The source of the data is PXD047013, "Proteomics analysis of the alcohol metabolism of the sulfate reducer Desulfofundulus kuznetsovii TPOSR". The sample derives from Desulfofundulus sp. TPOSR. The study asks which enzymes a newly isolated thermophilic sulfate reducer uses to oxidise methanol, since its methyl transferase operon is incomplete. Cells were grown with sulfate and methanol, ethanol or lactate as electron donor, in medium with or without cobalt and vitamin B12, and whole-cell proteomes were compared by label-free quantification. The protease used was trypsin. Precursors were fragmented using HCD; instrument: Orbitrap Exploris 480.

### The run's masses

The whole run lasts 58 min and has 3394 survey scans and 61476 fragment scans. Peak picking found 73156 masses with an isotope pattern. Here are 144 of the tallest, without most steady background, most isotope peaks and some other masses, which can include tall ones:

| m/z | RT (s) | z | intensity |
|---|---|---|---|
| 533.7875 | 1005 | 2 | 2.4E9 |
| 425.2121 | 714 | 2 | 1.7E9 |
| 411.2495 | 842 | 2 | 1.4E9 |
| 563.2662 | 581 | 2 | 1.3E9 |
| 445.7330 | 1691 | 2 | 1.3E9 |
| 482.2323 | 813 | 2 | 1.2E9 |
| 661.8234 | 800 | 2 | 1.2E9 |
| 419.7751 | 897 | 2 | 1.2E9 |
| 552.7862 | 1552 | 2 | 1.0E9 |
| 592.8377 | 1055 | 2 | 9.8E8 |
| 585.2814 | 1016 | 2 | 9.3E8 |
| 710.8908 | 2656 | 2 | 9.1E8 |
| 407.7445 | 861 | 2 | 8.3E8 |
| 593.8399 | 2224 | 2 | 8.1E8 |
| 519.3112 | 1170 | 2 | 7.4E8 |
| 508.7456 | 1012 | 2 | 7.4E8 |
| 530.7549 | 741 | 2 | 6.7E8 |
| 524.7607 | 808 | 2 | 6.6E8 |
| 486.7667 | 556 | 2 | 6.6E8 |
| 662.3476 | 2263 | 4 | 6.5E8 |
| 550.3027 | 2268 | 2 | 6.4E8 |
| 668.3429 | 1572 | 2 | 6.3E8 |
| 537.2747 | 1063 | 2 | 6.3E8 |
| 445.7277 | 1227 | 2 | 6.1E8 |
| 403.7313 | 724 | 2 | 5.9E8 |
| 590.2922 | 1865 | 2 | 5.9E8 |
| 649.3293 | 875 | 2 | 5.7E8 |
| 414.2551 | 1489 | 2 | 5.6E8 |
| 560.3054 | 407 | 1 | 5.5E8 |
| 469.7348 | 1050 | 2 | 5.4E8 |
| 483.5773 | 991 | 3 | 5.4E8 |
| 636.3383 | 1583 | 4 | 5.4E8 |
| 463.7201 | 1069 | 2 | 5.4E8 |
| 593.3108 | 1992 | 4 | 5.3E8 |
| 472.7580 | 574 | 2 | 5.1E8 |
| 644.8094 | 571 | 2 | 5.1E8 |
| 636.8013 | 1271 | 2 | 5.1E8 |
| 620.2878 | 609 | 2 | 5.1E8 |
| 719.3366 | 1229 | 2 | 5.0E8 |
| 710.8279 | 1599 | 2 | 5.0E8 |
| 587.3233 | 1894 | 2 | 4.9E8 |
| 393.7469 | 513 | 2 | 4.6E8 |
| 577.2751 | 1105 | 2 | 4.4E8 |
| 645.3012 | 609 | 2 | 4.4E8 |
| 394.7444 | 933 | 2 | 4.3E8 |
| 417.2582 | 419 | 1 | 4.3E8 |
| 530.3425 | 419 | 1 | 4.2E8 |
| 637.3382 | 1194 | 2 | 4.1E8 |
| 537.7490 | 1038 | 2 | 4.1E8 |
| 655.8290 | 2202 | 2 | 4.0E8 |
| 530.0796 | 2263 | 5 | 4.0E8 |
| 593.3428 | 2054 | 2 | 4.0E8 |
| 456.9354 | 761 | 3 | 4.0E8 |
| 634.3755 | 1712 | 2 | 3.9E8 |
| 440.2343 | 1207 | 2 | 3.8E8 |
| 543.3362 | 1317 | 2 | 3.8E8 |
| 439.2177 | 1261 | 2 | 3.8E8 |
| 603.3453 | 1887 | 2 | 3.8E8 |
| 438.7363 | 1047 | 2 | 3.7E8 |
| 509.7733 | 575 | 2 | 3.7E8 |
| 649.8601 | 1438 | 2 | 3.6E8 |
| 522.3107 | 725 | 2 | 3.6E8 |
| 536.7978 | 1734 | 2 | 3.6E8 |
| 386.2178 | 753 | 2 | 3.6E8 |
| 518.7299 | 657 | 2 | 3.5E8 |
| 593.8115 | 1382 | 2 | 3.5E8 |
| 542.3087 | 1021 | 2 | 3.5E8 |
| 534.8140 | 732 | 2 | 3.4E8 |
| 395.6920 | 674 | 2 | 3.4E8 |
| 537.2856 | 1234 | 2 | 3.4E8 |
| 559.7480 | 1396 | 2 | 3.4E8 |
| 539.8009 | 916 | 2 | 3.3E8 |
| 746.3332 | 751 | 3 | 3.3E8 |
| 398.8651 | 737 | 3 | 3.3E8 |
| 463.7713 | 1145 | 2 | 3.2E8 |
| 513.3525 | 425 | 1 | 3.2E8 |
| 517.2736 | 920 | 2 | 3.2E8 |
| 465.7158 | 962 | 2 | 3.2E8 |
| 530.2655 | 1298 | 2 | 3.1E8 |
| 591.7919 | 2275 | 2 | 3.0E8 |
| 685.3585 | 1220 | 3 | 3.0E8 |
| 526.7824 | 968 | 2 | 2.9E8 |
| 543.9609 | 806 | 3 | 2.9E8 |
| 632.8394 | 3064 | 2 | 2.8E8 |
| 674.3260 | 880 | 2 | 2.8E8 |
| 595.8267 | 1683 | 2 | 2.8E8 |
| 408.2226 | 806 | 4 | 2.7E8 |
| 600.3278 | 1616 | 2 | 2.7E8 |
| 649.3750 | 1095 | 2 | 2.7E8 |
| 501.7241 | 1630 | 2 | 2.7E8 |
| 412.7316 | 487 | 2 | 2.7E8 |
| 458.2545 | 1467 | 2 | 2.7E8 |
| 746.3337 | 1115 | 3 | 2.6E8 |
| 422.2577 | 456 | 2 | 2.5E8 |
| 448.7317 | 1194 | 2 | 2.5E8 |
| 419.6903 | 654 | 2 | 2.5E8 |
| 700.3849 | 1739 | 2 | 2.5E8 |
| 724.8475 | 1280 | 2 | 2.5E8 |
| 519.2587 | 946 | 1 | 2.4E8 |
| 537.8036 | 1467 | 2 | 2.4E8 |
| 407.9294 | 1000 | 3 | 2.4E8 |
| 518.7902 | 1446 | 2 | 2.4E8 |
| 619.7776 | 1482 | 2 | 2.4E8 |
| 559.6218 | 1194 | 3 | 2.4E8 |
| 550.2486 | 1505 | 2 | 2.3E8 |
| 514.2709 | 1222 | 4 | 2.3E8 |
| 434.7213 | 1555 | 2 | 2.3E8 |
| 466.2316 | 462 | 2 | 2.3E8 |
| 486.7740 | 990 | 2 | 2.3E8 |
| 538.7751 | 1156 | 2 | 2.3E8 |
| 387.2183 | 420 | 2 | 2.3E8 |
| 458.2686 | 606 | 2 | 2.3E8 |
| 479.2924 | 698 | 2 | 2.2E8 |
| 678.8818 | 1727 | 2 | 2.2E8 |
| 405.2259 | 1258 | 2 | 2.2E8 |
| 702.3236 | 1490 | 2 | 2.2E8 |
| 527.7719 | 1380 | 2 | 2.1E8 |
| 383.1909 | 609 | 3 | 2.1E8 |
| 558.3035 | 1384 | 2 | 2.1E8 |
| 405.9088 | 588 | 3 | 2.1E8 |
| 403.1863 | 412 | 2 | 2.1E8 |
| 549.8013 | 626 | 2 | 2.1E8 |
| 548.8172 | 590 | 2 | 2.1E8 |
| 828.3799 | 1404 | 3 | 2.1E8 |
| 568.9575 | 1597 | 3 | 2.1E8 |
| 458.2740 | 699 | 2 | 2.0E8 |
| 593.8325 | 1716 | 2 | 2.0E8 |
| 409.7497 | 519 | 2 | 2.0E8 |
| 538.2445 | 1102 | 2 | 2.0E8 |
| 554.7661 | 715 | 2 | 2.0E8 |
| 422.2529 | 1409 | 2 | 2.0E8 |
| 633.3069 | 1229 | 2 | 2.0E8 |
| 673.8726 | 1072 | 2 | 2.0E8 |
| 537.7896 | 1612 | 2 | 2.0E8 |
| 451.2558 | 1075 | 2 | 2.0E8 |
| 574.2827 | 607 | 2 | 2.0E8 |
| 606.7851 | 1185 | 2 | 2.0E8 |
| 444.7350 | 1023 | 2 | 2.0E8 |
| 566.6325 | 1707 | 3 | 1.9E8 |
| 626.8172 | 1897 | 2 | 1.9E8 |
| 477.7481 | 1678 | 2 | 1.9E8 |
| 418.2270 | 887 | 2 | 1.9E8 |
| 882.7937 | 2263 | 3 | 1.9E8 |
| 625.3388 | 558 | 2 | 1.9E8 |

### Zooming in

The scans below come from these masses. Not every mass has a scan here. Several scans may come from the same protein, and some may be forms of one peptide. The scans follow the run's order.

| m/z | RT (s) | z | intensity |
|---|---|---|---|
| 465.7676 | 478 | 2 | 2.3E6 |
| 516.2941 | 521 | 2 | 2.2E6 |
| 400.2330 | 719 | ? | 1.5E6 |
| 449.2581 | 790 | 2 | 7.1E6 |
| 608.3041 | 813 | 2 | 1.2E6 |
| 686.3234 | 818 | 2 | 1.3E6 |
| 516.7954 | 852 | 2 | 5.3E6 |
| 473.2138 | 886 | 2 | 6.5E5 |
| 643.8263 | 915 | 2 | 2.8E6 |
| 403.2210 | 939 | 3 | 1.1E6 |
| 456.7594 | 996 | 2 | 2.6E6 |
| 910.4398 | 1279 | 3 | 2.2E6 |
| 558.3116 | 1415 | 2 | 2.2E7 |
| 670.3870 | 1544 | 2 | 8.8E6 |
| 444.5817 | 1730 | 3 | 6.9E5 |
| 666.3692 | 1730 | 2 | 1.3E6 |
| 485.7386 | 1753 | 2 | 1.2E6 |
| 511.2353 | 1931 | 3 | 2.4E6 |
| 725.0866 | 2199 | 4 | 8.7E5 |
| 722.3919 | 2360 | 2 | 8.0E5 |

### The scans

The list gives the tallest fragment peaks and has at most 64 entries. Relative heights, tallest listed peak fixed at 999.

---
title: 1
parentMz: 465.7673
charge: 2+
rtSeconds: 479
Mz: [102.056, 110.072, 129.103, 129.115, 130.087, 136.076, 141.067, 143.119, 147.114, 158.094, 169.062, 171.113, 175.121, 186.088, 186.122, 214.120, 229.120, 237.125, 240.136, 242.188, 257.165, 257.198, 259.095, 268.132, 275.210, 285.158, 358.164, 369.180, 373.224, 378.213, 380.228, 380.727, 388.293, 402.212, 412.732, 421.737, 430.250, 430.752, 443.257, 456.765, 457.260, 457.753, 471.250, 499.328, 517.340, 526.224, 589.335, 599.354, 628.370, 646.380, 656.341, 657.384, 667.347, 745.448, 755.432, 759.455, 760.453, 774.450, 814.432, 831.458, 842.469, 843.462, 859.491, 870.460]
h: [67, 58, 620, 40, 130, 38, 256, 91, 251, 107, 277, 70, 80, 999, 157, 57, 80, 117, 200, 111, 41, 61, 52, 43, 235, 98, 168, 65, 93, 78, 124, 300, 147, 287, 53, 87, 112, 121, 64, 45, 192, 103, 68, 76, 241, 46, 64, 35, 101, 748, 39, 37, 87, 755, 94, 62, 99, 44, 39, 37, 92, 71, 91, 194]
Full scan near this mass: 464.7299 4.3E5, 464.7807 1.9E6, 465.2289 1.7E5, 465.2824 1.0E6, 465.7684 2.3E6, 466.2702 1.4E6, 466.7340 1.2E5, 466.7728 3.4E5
Peak labels:
147.114: y(1) +K
275.210: y(2) +K
388.293: y(3) +I
517.340: y(4) +E
646.380: y(5) +E
745.448: y(6) +V
373.224: y(6)++
859.491: y(7) +N
430.250: y(7)++
186.088: b(2) +AN
285.158: b(3) +V
129.103: y(1)-H2O
130.087: y(1)-NH3
257.198: y(2)-H2O
499.328: y(4)-H2O
628.370: y(5)-H2O
842.469: y(7)-NH3
421.737: y(7)-NH3++
169.062: b(2)-NH3
268.132: b(3)-NH3
158.094: a(2)
257.165: a(3)
456.765: prec-H2O++
457.260: prec-NH3++
214.120: int(NV)
229.120: int(VE)
242.188: int(IK)
259.095: int(EE)
358.164: int(VEE)
471.250: int(VEEI)
102.056: imm E
430.752: y(7)++ M+1
Top candidate: ANVEEIKK [almost certain]
From: Probable transaldolase (tal, A0A1M6KCQ2, Desulfofundulus thermosubterraneus)

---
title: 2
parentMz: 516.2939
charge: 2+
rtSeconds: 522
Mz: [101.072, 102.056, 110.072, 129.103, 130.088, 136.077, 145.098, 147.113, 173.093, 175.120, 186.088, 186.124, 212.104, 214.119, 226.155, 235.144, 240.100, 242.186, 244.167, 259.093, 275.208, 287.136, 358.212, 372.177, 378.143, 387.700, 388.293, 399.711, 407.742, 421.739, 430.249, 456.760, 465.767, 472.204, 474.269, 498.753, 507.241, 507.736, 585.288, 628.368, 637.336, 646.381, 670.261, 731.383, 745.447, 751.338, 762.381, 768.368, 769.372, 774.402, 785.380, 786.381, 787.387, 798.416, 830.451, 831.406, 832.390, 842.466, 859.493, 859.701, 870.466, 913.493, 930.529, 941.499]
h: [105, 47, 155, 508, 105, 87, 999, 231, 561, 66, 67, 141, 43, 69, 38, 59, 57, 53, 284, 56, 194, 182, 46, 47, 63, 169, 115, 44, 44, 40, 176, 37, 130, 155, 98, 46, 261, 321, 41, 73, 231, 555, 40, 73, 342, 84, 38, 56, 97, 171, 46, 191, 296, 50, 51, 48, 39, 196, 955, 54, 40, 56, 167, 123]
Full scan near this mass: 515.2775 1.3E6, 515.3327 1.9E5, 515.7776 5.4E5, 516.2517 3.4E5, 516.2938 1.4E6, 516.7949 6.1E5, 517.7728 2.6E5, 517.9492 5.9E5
Relative to scan 1, this peptide measures about 101.05 Da heavier. Recurring here: scan 1's y(1), y(2), y(3), y(5), y(6), y(7) and y(7)++. Moved by the same mass: scan 1's b(2) to 287.136 (b(3) here).
Peak labels:
147.113: y(1) +K
275.208: y(2) +K
388.293: y(3) +I
646.381: y(5) +EE
745.447: y(6) +V
859.493: y(7) +N
430.249: y(7)++
930.529: y(8) +A
465.767: y(8)++
173.093: b(2) +TA
287.136: b(3) +N
129.103: y(1)-H2O
130.088: y(1)-NH3
628.368: y(5)-H2O
842.466: y(7)-NH3
421.739: y(7)-NH3++
913.493: y(8)-NH3
456.760: y(8)-H2O++
145.098: a(2)
186.088: int(AN)
186.124: int(NV-CO)
214.119: int(NV)
242.186: int(IK)
259.093: int(EE)
372.177: int(EEI)
472.204: int(NVEE)
102.056: imm E
Top candidate: TANVEEIKK [almost certain]
From: Probable transaldolase (tal, A0A1M6KCQ2, Desulfofundulus thermosubterraneus)

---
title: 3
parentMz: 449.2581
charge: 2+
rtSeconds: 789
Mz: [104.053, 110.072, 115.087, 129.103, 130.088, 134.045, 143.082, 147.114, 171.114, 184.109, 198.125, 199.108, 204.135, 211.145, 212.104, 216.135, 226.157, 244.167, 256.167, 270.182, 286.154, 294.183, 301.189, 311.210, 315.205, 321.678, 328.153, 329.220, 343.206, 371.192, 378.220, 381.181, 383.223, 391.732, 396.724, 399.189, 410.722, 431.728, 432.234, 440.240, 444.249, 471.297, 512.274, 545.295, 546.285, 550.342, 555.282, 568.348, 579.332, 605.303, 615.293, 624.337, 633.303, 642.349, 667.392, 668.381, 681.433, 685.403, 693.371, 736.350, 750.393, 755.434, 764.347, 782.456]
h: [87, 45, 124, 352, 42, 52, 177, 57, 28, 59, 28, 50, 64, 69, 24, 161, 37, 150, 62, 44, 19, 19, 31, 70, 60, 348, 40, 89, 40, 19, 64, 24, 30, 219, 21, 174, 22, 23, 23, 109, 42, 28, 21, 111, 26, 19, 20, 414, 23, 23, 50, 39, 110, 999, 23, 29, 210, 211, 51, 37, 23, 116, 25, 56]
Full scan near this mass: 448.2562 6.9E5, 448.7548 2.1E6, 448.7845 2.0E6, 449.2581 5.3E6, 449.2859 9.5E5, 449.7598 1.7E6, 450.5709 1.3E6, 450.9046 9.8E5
Peak labels:
147.114: y(1) +K
244.167: y(2) +P
315.205: y(3) +A
444.249: y(4) +E
545.295: y(5) +T
642.349: y(6) +P
321.678: y(6)++
755.434: y(7) +L
378.220: y(7)++
143.082: b(2) +AA
256.167: b(3) +L
129.103: y(1)-H2O
130.088: y(1)-NH3
226.157: y(2)-H2O
624.337: y(6)-H2O
115.087: a(2)
171.114: int(PT-CO)
199.108: int(PT)
211.145: int(LP)
328.153: int(PTE)
399.189: int(PTEA)
Top candidate: AALPTEAPK [almost certain]
From: Branched-chain amino acid transport system substrate-binding protein (SAMN02745219_00112, A0A1M6ADM6, Desulfofundulus thermosubterraneus)

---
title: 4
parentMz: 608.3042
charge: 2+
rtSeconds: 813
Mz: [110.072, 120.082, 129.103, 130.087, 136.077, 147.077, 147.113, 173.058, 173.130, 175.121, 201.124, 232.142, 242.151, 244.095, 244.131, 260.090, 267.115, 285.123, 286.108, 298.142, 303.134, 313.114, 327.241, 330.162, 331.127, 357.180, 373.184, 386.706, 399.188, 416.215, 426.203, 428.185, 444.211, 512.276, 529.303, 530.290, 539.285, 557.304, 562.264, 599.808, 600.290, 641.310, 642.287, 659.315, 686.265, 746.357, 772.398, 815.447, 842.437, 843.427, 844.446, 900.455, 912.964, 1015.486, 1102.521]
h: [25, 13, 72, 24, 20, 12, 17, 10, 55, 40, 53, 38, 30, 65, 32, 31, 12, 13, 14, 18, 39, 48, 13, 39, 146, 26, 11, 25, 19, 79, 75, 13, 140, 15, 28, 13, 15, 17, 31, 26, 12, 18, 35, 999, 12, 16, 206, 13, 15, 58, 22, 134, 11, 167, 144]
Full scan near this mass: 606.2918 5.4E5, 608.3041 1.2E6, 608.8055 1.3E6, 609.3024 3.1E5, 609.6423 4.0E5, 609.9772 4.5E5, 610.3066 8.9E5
Peak labels:
175.121: y(1) +R
232.142: y(2) +G
562.264: y(5) +SNE
659.315: y(6) +P
330.162: y(6)++
772.398: y(7) +L
386.706: y(7)++
843.427: y(8) +A
900.455: y(9) +G
1015.486: y(10) +D
1102.521: y(11) +S
201.124: b(2) +IS
444.211: b(5) +DGA
557.304: b(6) +L
641.310: y(6)-H2O
642.287: y(6)-NH3
298.142: b(3)-H2O
426.203: b(5)-H2O
539.285: b(6)-H2O
173.130: a(2)
416.215: a(5)
529.303: a(6)
173.058: int(DG)
242.151: int(GAL)
244.095: int(NE)
260.090: int(SDG)
313.114: int(SNE-H2O)
331.127: int(SNE)
357.180: int(DGAL)
Top candidate: ISDGALPSNEGR [almost certain]
From: Alanine--tRNA ligase (alaS, A0A1M6ID53, Desulfofundulus thermosubterraneus)

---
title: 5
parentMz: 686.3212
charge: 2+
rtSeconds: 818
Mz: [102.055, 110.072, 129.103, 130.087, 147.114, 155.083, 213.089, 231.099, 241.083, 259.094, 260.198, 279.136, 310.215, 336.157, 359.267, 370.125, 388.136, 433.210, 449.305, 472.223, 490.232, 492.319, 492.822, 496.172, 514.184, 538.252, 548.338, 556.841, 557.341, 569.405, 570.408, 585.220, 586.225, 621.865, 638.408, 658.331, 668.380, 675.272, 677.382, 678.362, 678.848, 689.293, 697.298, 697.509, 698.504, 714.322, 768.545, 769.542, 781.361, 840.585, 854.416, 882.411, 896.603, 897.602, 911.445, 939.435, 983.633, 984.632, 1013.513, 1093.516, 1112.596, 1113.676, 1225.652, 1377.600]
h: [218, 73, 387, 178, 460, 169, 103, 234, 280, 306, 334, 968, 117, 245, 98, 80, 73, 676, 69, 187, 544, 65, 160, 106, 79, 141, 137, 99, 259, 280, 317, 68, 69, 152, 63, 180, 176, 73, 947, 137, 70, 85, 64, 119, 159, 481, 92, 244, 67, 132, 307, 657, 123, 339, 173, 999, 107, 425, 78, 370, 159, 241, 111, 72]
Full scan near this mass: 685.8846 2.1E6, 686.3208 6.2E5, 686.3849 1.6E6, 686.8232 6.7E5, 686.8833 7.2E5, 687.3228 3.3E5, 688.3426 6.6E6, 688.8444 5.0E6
Peak labels:
279.136: y(2) +PY
336.157: y(3) +G
433.210: y(4) +P
490.232: y(5) +G
658.331: y(7) +PA
714.322: b(6)
882.411: b(8) +PA
939.435: b(9) +G
1093.516: b(11) +PG
697.298: b(6)-NH3
538.252: b(11)-H2O++
854.416: a(8)
102.055: imm E
Top candidate: RQEEGNPAGPGPY [more likely than not]
From: Uncharacterized conserved protein, DUF1015 family (SAMN02745219_02445, A0A1M6IWM8, Desulfofundulus thermosubterraneus), if the peptide is right

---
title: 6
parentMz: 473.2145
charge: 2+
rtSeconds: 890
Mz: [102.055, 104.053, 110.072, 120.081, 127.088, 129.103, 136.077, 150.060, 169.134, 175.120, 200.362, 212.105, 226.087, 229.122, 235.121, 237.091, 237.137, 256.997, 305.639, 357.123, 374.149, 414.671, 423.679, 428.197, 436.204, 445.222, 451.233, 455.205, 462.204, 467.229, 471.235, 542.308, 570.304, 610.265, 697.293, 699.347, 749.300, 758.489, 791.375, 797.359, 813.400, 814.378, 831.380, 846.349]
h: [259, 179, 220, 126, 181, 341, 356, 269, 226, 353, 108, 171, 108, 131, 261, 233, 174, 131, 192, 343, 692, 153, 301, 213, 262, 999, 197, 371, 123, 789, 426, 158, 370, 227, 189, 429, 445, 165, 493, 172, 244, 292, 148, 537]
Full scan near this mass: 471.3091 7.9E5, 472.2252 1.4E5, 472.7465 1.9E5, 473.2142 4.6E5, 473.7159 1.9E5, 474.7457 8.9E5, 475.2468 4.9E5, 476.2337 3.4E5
Peak labels: -
Top candidate: no reliable match

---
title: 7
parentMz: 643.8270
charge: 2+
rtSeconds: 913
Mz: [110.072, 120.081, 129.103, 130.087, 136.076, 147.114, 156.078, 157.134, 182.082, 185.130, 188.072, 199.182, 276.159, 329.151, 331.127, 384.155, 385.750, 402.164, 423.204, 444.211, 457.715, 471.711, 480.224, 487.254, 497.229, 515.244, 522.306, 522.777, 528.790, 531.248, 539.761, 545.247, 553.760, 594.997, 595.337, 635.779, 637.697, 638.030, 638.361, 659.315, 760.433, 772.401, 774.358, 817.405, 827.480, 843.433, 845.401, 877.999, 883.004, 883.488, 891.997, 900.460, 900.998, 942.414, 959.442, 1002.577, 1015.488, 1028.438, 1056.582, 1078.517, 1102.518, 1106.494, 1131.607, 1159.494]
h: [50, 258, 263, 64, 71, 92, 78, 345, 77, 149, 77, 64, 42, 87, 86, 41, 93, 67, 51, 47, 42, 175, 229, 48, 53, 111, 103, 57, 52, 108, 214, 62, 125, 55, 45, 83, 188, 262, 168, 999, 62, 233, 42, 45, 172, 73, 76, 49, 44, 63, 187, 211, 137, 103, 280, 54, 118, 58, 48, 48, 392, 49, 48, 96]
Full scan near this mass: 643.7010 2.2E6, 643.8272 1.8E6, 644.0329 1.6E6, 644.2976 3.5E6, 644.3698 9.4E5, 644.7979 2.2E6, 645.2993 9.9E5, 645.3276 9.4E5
Against scan 4, the neutral mass is about 71.05 Da heavier. Recurring here: that scan's y(6), y(7), y(8), y(9), y(10) and y(11). Shifted by that mass: scan 4's b(5) to 515.244 (b(6) here).
Peak labels:
659.315: y(6)
772.401: y(7) +L
843.433: y(8) +A
900.460: y(9) +G
1015.488: y(10) +D
1102.518: y(11) +S
185.130: b(2) +AI
444.211: b(5) +SDG
515.244: b(6) +A
157.134: a(2)
487.254: a(6)
331.127: int(SNE)
Top candidate: AISDGALPSNEGR [almost certain]
From: Alanine--tRNA ligase (alaS, A0A1M6ID53, Desulfofundulus thermosubterraneus)

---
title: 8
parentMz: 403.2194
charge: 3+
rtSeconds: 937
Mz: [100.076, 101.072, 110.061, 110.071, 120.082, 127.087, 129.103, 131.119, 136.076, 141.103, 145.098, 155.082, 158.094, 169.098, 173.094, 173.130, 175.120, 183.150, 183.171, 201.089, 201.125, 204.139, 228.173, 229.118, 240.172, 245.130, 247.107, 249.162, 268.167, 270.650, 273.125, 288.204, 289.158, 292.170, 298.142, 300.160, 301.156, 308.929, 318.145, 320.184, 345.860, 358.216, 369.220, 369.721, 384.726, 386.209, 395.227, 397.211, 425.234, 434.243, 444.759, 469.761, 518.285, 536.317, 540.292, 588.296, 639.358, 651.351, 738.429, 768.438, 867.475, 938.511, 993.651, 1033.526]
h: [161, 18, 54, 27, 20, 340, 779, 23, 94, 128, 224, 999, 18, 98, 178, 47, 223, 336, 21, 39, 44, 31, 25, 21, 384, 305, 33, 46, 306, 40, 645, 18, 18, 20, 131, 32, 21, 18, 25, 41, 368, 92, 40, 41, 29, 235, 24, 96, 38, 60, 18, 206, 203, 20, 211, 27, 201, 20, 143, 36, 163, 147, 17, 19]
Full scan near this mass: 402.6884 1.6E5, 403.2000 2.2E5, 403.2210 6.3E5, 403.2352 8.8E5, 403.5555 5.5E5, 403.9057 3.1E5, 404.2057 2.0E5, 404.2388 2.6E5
Peak labels:
540.292: y(4)
270.650: y(4)++
639.358: y(5) +V
320.184: y(5)++
738.429: y(6) +V
369.721: y(6)++
867.475: y(7) +E
434.243: y(7)++
938.511: y(8) +A
469.761: y(8)++
518.285: y(9)++ +P
345.860: y(9)+++
173.094: b(2) +AT
229.118: y(2)-H2O
386.209: y(3)-NH3
425.234: y(7)-H2O++
155.082: b(2)-H2O
145.098: a(2)
298.142: int(PAE)
300.160: int(AEV)
397.211: int(PAEV)
110.071: imm H
Top candidate: ATPAEVVHRVE [highly likely]
From: Alanine--tRNA ligase (alaS, A0A1M6ID53, Desulfofundulus thermosubterraneus)

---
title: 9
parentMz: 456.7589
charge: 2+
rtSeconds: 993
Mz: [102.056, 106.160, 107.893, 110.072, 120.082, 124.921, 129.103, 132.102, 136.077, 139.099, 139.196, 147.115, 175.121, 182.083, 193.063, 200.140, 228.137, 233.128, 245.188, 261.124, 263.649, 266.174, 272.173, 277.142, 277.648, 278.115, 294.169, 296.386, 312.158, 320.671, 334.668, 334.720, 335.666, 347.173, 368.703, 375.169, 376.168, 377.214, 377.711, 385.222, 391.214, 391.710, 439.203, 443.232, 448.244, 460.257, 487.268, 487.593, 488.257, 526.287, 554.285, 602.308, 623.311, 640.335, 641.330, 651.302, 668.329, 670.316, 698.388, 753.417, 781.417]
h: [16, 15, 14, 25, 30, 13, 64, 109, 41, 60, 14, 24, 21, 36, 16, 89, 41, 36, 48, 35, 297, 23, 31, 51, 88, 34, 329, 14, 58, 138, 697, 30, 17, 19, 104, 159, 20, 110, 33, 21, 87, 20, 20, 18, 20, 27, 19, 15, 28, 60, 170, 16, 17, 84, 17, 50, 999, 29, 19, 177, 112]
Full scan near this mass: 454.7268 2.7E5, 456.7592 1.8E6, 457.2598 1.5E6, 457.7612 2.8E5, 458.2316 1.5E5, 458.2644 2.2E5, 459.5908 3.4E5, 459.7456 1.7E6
Peak labels:
132.102: y(1) +I
245.188: y(2) +I
294.169: b(2) +RH
554.285: b(4) +PY
277.648: b(4)++
668.329: b(5) +N
334.668: b(5)++
781.417: b(6) +I
277.142: b(2)-NH3
651.302: b(5)-NH3
266.174: a(2)
526.287: a(4)
640.335: a(5)
753.417: a(6)
448.244: prec-NH3++
200.140: int(NI-CO)
228.137: int(NI)
233.128: int(PY-CO)
261.124: int(PY)
278.115: int(YN)
375.169: int(PYN)
110.072: imm H
136.077: imm Y
Top candidate: RHPYNII [highly likely]
From: Uncharacterized conserved protein, DUF1015 family (SAMN02745219_02445, A0A1M6IWM8, Desulfofundulus thermosubterraneus)

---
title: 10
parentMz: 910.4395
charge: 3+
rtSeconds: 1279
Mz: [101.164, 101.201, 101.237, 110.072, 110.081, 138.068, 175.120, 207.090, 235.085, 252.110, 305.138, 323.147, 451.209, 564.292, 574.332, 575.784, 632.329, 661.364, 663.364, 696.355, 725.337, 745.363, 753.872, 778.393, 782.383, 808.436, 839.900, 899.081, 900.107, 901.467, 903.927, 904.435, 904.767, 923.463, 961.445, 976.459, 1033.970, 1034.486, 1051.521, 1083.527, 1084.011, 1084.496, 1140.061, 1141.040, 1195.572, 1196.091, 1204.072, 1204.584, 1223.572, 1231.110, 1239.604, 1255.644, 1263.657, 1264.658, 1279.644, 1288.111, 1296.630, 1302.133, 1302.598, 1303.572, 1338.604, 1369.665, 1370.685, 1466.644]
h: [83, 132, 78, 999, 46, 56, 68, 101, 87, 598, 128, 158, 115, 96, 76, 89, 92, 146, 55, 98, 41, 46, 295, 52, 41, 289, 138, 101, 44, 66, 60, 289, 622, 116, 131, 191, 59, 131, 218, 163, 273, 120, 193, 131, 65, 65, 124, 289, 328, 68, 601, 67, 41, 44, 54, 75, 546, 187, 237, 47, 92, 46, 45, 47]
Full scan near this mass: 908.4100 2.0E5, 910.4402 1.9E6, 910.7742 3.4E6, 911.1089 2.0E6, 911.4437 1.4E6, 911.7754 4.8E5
Peak labels:
175.120: y(1) +R
574.332: y(5)
661.364: y(6) +S
808.436: y(7) +F
923.463: y(8) +D
1051.521: y(9) +Q
1223.572: y(11) +GD
1338.604: y(12) +D
1466.644: y(13) +Q
976.459: y(17)++
1033.970: y(18)++ +D
1083.527: y(19)++ +V
1140.061: y(20)++ +I
1204.072: y(21)++ +Q
1239.604: y(22)++ +A
1296.630: y(23)++ +N
252.110: b(2) +HN
323.147: b(3) +A
451.209: b(4) +Q
564.292: b(5) +I
663.364: b(6) +V
778.393: b(7) +D
575.784: b(10)++ +KES[Formyl]
1263.657: b(11) +I
632.329: b(11)++
696.355: b(12)++ +Q
753.872: b(13)++ +D
782.383: b(14)++ +G
839.900: b(15)++ +D
903.927: b(16)++ +Q
961.445: b(17)++ +D
1034.486: y(9)-NH3
1195.572: y(21)-NH3++
1231.110: y(22)-NH3++
1288.111: y(23)-NH3++
235.085: b(2)-NH3
305.138: b(3)-H2O
745.363: b(13)-NH3++
904.435: prec-H2O+++
904.767: prec-NH3+++
110.072: imm H
1204.584: y(21)++ M+1
1264.658: b(11) M+1
Top candidate: HNAQIVDKES[Formyl]IQDGDQDFSAQVTR [more likely than not]
From: Branched-chain amino acid transport system substrate-binding protein (SAMN02745219_00112, A0A1M6ADM6, Desulfofundulus thermosubterraneus), if the peptide is right

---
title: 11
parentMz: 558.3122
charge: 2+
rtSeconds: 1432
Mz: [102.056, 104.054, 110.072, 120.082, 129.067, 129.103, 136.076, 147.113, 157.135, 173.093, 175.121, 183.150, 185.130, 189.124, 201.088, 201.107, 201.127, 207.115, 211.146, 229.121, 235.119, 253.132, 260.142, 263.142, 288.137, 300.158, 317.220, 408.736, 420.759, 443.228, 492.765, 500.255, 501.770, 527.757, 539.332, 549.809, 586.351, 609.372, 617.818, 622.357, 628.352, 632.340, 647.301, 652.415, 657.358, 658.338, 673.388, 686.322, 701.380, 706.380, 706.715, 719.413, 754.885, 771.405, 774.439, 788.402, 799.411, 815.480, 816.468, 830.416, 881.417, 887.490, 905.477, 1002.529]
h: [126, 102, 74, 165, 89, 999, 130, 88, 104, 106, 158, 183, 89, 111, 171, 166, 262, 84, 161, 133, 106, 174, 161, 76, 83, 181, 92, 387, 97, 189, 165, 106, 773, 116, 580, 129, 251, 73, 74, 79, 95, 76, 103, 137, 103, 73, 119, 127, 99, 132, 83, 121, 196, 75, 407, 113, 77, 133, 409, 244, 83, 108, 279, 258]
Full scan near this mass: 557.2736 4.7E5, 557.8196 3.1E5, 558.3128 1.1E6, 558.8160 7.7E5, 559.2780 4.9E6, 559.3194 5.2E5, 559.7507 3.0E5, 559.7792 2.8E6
Peak labels:
189.124: y(2) +AV
317.220: y(3) +K
673.388: y(7)
774.439: y(8) +T
905.477: y(9) +M
1002.529: y(10) +P
501.770: y(10)++
211.146: b(2) +IP
443.228: b(4) +MT
500.255: b(5) +G
686.322: b(7) +EG
799.411: b(8) +L
492.765: y(10)-H2O++
183.150: a(2)
771.405: a(8)
300.158: int(EGL)
102.056: imm E
104.054: imm M
Top candidate: IPMTGEGLKAV [almost certain]
From: Probable transaldolase (tal, A0A1M6KCQ2, Desulfofundulus thermosubterraneus)

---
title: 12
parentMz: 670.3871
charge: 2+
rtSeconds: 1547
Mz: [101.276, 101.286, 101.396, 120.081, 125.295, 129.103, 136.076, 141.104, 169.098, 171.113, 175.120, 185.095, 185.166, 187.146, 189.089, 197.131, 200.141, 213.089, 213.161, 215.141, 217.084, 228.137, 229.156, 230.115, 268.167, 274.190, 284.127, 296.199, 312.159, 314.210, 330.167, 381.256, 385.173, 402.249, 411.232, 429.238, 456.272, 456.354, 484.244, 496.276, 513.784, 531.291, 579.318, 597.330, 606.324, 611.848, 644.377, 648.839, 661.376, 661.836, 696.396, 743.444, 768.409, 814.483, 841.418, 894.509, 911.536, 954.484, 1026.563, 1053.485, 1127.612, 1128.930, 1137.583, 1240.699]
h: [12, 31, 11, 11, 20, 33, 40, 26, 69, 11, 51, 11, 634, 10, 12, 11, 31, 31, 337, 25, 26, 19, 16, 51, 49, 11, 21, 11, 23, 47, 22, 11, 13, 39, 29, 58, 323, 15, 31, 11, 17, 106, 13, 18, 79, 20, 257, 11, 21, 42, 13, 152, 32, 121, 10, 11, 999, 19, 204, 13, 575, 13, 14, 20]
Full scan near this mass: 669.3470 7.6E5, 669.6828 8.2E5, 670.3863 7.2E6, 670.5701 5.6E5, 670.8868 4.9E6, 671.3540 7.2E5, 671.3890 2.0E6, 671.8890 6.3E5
Peak labels:
175.120: y(1) +R
274.190: y(2) +V
402.249: y(3) +Q
531.291: y(4) +E
644.377: y(5) +I
743.444: y(6) +V
814.483: y(7) +A
911.536: y(8) +P
456.272: y(8)++
1026.563: y(9) +D
513.784: y(9)++
1127.612: y(10) +T
1240.699: y(11) +I
213.161: b(2) +VI
314.210: b(3) +T
429.238: b(4) +D
597.330: b(6) +PA
696.396: b(7) +V
894.509: y(8)-NH3
611.848: y(11)-H2O++
296.199: b(3)-H2O
579.318: b(6)-H2O
185.166: a(2)
661.376: prec-H2O++
141.104: int(PA-CO)
169.098: int(PA)
171.113: int(AV)
185.095: int(DP-CO)
187.146: int(IT-CO)
189.089: int(TD-CO)
197.131: int(IT-H2O)
200.141: int(QV-CO)
213.089: int(DP)
215.141: int(IT)
217.084: int(TD)
228.137: int(QV)
268.167: int(PAV)
284.127: int(DPA)
312.159: int(ITD-H2O)
330.167: int(ITD)
385.173: int(TDPA)
Top candidate: VITDPAVIEQVR [almost certain]
From: Uncharacterized conserved protein, DUF1015 family (SAMN02745219_02445, A0A1M6IWM8, Desulfofundulus thermosubterraneus)

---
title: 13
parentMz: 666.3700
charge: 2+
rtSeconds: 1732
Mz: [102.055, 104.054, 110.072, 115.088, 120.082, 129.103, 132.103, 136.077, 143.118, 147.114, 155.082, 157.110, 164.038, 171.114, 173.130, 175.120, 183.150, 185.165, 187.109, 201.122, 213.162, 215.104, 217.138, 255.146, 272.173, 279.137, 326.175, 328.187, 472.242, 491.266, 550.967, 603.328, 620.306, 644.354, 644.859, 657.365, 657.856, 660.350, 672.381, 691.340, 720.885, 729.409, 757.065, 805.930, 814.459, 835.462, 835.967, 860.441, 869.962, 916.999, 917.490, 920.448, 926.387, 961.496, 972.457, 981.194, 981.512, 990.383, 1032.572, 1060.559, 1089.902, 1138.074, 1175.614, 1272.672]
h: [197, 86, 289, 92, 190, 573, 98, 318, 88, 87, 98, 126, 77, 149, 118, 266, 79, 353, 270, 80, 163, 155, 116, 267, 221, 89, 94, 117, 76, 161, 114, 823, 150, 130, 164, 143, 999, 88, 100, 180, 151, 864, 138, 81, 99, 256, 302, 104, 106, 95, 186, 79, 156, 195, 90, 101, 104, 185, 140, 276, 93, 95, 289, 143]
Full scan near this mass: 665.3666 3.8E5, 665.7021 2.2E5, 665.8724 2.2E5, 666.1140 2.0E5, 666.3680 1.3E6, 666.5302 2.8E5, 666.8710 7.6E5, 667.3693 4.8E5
Peak labels:
175.120: y(1) +R
272.173: y(2) +P
729.409: y(6)
1175.614: y(10)
603.328: b(5)
860.441: b(7) +WA
961.496: b(8) +T
1060.559: b(9) +V
157.110: y(1)-H2O
255.146: y(2)-NH3
472.242: b(8)-H2O++
1032.572: a(9)
657.365: prec-H2O++
657.856: prec-NH3++
120.082: imm F
Top candidate: RFLADWATVPR [almost certain]
From: Probable transaldolase (tal, A0A1M6KCQ2, Desulfofundulus thermosubterraneus)

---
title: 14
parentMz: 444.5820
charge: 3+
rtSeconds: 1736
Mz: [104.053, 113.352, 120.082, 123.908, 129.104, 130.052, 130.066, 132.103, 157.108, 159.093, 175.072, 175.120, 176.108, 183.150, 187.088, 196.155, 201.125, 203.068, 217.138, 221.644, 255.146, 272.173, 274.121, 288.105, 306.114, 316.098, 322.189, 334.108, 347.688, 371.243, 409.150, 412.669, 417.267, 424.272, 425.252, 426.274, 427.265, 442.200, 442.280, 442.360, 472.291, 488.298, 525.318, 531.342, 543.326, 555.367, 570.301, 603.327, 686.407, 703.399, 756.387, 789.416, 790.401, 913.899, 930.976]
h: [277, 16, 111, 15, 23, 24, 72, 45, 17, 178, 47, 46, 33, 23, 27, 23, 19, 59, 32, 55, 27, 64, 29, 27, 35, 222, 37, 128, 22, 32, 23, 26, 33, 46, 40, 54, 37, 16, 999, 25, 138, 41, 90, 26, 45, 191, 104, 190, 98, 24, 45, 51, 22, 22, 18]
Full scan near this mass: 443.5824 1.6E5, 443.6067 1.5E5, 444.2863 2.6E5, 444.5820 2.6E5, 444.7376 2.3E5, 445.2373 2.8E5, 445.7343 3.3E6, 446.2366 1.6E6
Same neutral mass as scan 13, at another charge and at about the same time. Recurring here: that scan's b(5), y(1) and y(2).
Peak labels:
175.120: y(1) +R
272.173: y(2) +P
371.243: y(3) +V
472.291: y(4) +T
543.326: y(5) +A
417.267: b(3) +RFL
488.298: b(4) +A
603.327: b(5) +D
789.416: b(6) +W
157.108: y(1)-H2O
255.146: y(2)-NH3
525.318: y(5)-H2O
570.301: b(10)-H2O++
120.082: imm F
159.093: imm W
Top candidate: RFLADWATVPR [almost certain]
From: Probable transaldolase (tal, A0A1M6KCQ2, Desulfofundulus thermosubterraneus)

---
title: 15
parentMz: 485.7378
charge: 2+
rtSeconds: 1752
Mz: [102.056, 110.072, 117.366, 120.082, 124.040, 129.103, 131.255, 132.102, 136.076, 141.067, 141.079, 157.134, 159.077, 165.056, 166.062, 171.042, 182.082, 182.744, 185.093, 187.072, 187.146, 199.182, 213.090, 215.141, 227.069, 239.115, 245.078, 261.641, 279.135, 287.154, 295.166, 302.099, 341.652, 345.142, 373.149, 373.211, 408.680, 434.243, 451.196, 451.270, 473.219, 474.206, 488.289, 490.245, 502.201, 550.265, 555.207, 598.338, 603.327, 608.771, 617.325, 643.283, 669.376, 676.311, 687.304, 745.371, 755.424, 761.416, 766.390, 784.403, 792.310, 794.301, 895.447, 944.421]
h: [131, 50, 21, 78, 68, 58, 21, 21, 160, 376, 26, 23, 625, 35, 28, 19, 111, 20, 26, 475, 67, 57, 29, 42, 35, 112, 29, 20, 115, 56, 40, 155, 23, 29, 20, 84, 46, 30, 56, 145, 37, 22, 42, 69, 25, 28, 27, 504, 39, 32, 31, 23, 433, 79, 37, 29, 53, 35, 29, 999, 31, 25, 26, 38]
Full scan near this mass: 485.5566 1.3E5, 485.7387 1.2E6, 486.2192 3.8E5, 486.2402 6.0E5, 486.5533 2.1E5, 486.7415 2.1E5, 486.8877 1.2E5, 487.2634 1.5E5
Peak labels:
182.082: y(1) +Y
295.166: y(2) +L
451.270: y(3) +R
598.338: y(4) +F
669.376: y(5) +A
784.403: y(6) +D
187.072: b(2) +GE
302.099: b(3) +D
676.311: b(6) +AFR
434.243: y(3)-NH3
766.390: y(6)-H2O
502.201: b(5)-H2O
159.077: a(2)
227.069: int(ED-H2O)
245.078: int(ED)
490.245: int(DAFR)
102.056: imm E
120.082: imm F
136.076: imm Y
Top candidate: GEDAFRLY [almost certain]
From: Alanine--tRNA ligase (alaS, A0A1M6ID53, Desulfofundulus thermosubterraneus)

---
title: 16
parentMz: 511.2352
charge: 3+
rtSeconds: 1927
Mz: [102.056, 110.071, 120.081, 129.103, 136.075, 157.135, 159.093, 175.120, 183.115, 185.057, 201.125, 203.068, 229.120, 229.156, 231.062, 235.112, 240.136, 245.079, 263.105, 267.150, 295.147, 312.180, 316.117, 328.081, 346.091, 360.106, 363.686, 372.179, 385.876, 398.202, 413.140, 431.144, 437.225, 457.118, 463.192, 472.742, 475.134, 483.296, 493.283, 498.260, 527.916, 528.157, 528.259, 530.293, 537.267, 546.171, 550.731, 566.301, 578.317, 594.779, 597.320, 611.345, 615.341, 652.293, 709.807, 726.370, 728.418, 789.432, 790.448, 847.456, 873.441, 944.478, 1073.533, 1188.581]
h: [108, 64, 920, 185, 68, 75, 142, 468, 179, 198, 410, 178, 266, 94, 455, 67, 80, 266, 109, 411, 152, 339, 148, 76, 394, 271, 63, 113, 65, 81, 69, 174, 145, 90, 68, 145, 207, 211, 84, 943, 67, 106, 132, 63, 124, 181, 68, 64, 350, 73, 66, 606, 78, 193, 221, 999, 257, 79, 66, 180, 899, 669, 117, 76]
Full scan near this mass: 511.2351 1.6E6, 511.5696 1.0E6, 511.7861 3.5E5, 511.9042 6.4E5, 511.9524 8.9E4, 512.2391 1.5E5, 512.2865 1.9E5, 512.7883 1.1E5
Peak labels:
175.120: y(1) +R
312.180: y(2) +H
498.260: y(3) +W
611.345: y(4) +I
726.370: y(5) +D
363.686: y(5)++
873.441: y(6) +F
437.225: y(6)++
944.478: y(7) +A
472.742: y(7)++
1073.533: y(8) +E
537.267: y(8)++
594.779: y(9)++ +D
652.293: y(10)++ +D
709.807: y(11)++ +D
229.120: b(2) +LD
528.259: y(8)-H2O++
201.125: a(2)
203.068: int(DD-CO)
231.062: int(DD)
245.079: int(DE)
263.105: int(FD)
316.117: int(DEA)
346.091: int(DDD)
360.106: int(DDE)
431.144: int(DDEA)
475.134: int(DDDE)
102.056: imm E
110.071: imm H
120.081: imm F
159.093: imm W
Top candidate: LDDDEAFDIWHR [almost certain]
From: Alanine--tRNA ligase (alaS, A0A1M6ID53, Desulfofundulus thermosubterraneus)

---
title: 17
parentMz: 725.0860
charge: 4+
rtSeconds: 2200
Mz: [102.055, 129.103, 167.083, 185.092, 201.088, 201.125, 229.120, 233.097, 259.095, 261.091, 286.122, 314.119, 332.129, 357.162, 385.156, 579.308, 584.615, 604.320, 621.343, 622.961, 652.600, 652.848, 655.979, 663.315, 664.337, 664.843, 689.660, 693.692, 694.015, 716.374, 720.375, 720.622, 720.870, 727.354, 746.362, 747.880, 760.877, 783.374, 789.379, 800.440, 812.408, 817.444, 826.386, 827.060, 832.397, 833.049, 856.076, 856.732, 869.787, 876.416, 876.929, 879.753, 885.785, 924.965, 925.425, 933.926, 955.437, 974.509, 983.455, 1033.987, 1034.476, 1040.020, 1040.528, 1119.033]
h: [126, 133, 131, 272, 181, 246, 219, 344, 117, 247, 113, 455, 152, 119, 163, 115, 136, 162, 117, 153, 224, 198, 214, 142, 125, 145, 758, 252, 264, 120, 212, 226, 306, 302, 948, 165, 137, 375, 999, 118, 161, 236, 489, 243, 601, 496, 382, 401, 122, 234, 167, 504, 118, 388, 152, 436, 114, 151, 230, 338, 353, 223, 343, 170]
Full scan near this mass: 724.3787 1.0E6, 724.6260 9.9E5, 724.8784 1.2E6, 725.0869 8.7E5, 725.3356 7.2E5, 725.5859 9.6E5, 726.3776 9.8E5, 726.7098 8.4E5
Peak labels:
876.416: y(14)++
584.615: y(14)+++
933.926: y(15)++ +D
622.961: y(15)+++
983.455: y(16)++ +V
655.979: y(16)+++
1033.987: y(17)++ +T
689.660: y(17)+++
727.354: y(18)+++ +L
1119.033: y(19)++ +G
746.362: y(19)+++
789.379: y(20)+++ +E
832.397: y(21)+++ +E
856.076: y(22)+++ +A
879.753: y(23)+++ +A
261.091: b(2) +EM
332.129: b(3) +A
925.425: b(17)++
314.119: b(3)-H2O
385.156: b(4)-H2O
102.055: a(1)
233.097: a(2)
201.088: int(AE)
201.125: int(TV)
259.095: int(EE)
Top candidate: EMAAEEGLTVDEEAFARAMEEQRER [highly likely]
From: Alanine--tRNA ligase (alaS, A0A1M6ID53, Desulfofundulus thermosubterraneus)

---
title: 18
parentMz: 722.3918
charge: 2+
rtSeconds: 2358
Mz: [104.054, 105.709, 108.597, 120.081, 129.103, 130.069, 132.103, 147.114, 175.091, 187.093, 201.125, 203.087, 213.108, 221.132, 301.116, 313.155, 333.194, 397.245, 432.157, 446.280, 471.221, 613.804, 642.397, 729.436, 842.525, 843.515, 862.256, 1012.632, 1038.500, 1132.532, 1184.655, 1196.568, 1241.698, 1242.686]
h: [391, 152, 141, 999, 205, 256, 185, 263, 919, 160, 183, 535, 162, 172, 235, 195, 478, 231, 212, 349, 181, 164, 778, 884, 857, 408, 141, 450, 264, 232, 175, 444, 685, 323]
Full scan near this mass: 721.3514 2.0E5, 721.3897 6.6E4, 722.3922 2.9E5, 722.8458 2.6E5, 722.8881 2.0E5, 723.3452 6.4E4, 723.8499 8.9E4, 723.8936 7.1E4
Peak labels:
147.114: y(1) +K
333.194: y(2) +W
446.280: y(3) +L
642.397: y(5) +PV
729.436: y(6) +S
842.525: y(7) +L
1012.632: y(9) +GL
1241.698: y(12) +GGD
203.087: b(2) +MA
432.157: b(5) +GGD
129.103: y(1)-H2O
175.091: a(2)
201.125: int(LS)
301.116: int(AGGD)
397.245: int(LSPV)
104.054: imm M
Top candidate: MAGGDGLLSPVLWK [almost certain]
From: Branched-chain amino acid transport system substrate-binding protein (SAMN02745219_00112, A0A1M6ADM6, Desulfofundulus thermosubterraneus)

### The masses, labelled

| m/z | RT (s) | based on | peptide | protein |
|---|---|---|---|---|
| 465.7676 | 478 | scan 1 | ANVEEIKK | tal |
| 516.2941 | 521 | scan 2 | TANVEEIKK | tal |
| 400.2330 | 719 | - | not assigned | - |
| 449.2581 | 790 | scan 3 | AALPTEAPK | Branched-chain amino acid transport system substrate-binding protein (A0A1M6ADM6) |
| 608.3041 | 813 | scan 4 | ISDGALPSNEGR | alaS |
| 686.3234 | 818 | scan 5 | RQEEGNPAGPGPY (uncertain) | Uncharacterized conserved protein, DUF1015 family (A0A1M6IWM8), if the peptide is right |
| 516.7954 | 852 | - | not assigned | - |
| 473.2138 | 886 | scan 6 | not assigned | - |
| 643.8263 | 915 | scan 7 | AISDGALPSNEGR | alaS |
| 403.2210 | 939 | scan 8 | ATPAEVVHRVE | alaS |
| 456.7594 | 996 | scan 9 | RHPYNII | Uncharacterized conserved protein, DUF1015 family (A0A1M6IWM8) |
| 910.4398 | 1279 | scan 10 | HNAQIVDKES[Formyl]IQDGDQDFSAQVTR (uncertain) | Branched-chain amino acid transport system substrate-binding protein (A0A1M6ADM6), if the peptide is right |
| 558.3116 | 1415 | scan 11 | IPMTGEGLKAV | tal |
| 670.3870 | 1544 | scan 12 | VITDPAVIEQVR | Uncharacterized conserved protein, DUF1015 family (A0A1M6IWM8) |
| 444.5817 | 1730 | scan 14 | RFLADWATVPR | tal |
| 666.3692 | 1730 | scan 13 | RFLADWATVPR | tal |
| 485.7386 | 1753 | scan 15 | GEDAFRLY | alaS |
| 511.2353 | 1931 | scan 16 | LDDDEAFDIWHR | alaS |
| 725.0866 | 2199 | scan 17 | EMAAEEGLTVDEEAFARAMEEQRER | alaS |
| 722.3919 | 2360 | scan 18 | MAGGDGLLSPVLWK | Branched-chain amino acid transport system substrate-binding protein (A0A1M6ADM6) |

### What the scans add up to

- Scans 1, 2, 11, 13 and 14: 4 peptides of Probable transaldolase (tal, A0A1M6KCQ2, Desulfofundulus thermosubterraneus). These scans cover residues 7-15, 84-94 and 204-214 of its 215 residues.
- Scans 3 and 18: 2 peptides of Branched-chain amino acid transport system substrate-binding protein (SAMN02745219_00112, A0A1M6ADM6, Desulfofundulus thermosubterraneus). These scans cover residues 265-278 and 393-401 of its 402 residues. Scan 10 may belong here too.
- Scans 4, 7, 8, 15, 16 and 17: 6 peptides of Alanine--tRNA ligase (alaS, A0A1M6ID53, Desulfofundulus thermosubterraneus). These scans cover residues 126-137, 283-295, 384-391, 403-427 and 723-733 of its 878 residues.
- Scans 9 and 12: 2 peptides of Uncharacterized conserved protein, DUF1015 family (SAMN02745219_02445, A0A1M6IWM8, Desulfofundulus thermosubterraneus). These scans cover residues 41-47 and 189-200 of its 452 residues. Scan 5 may belong here too.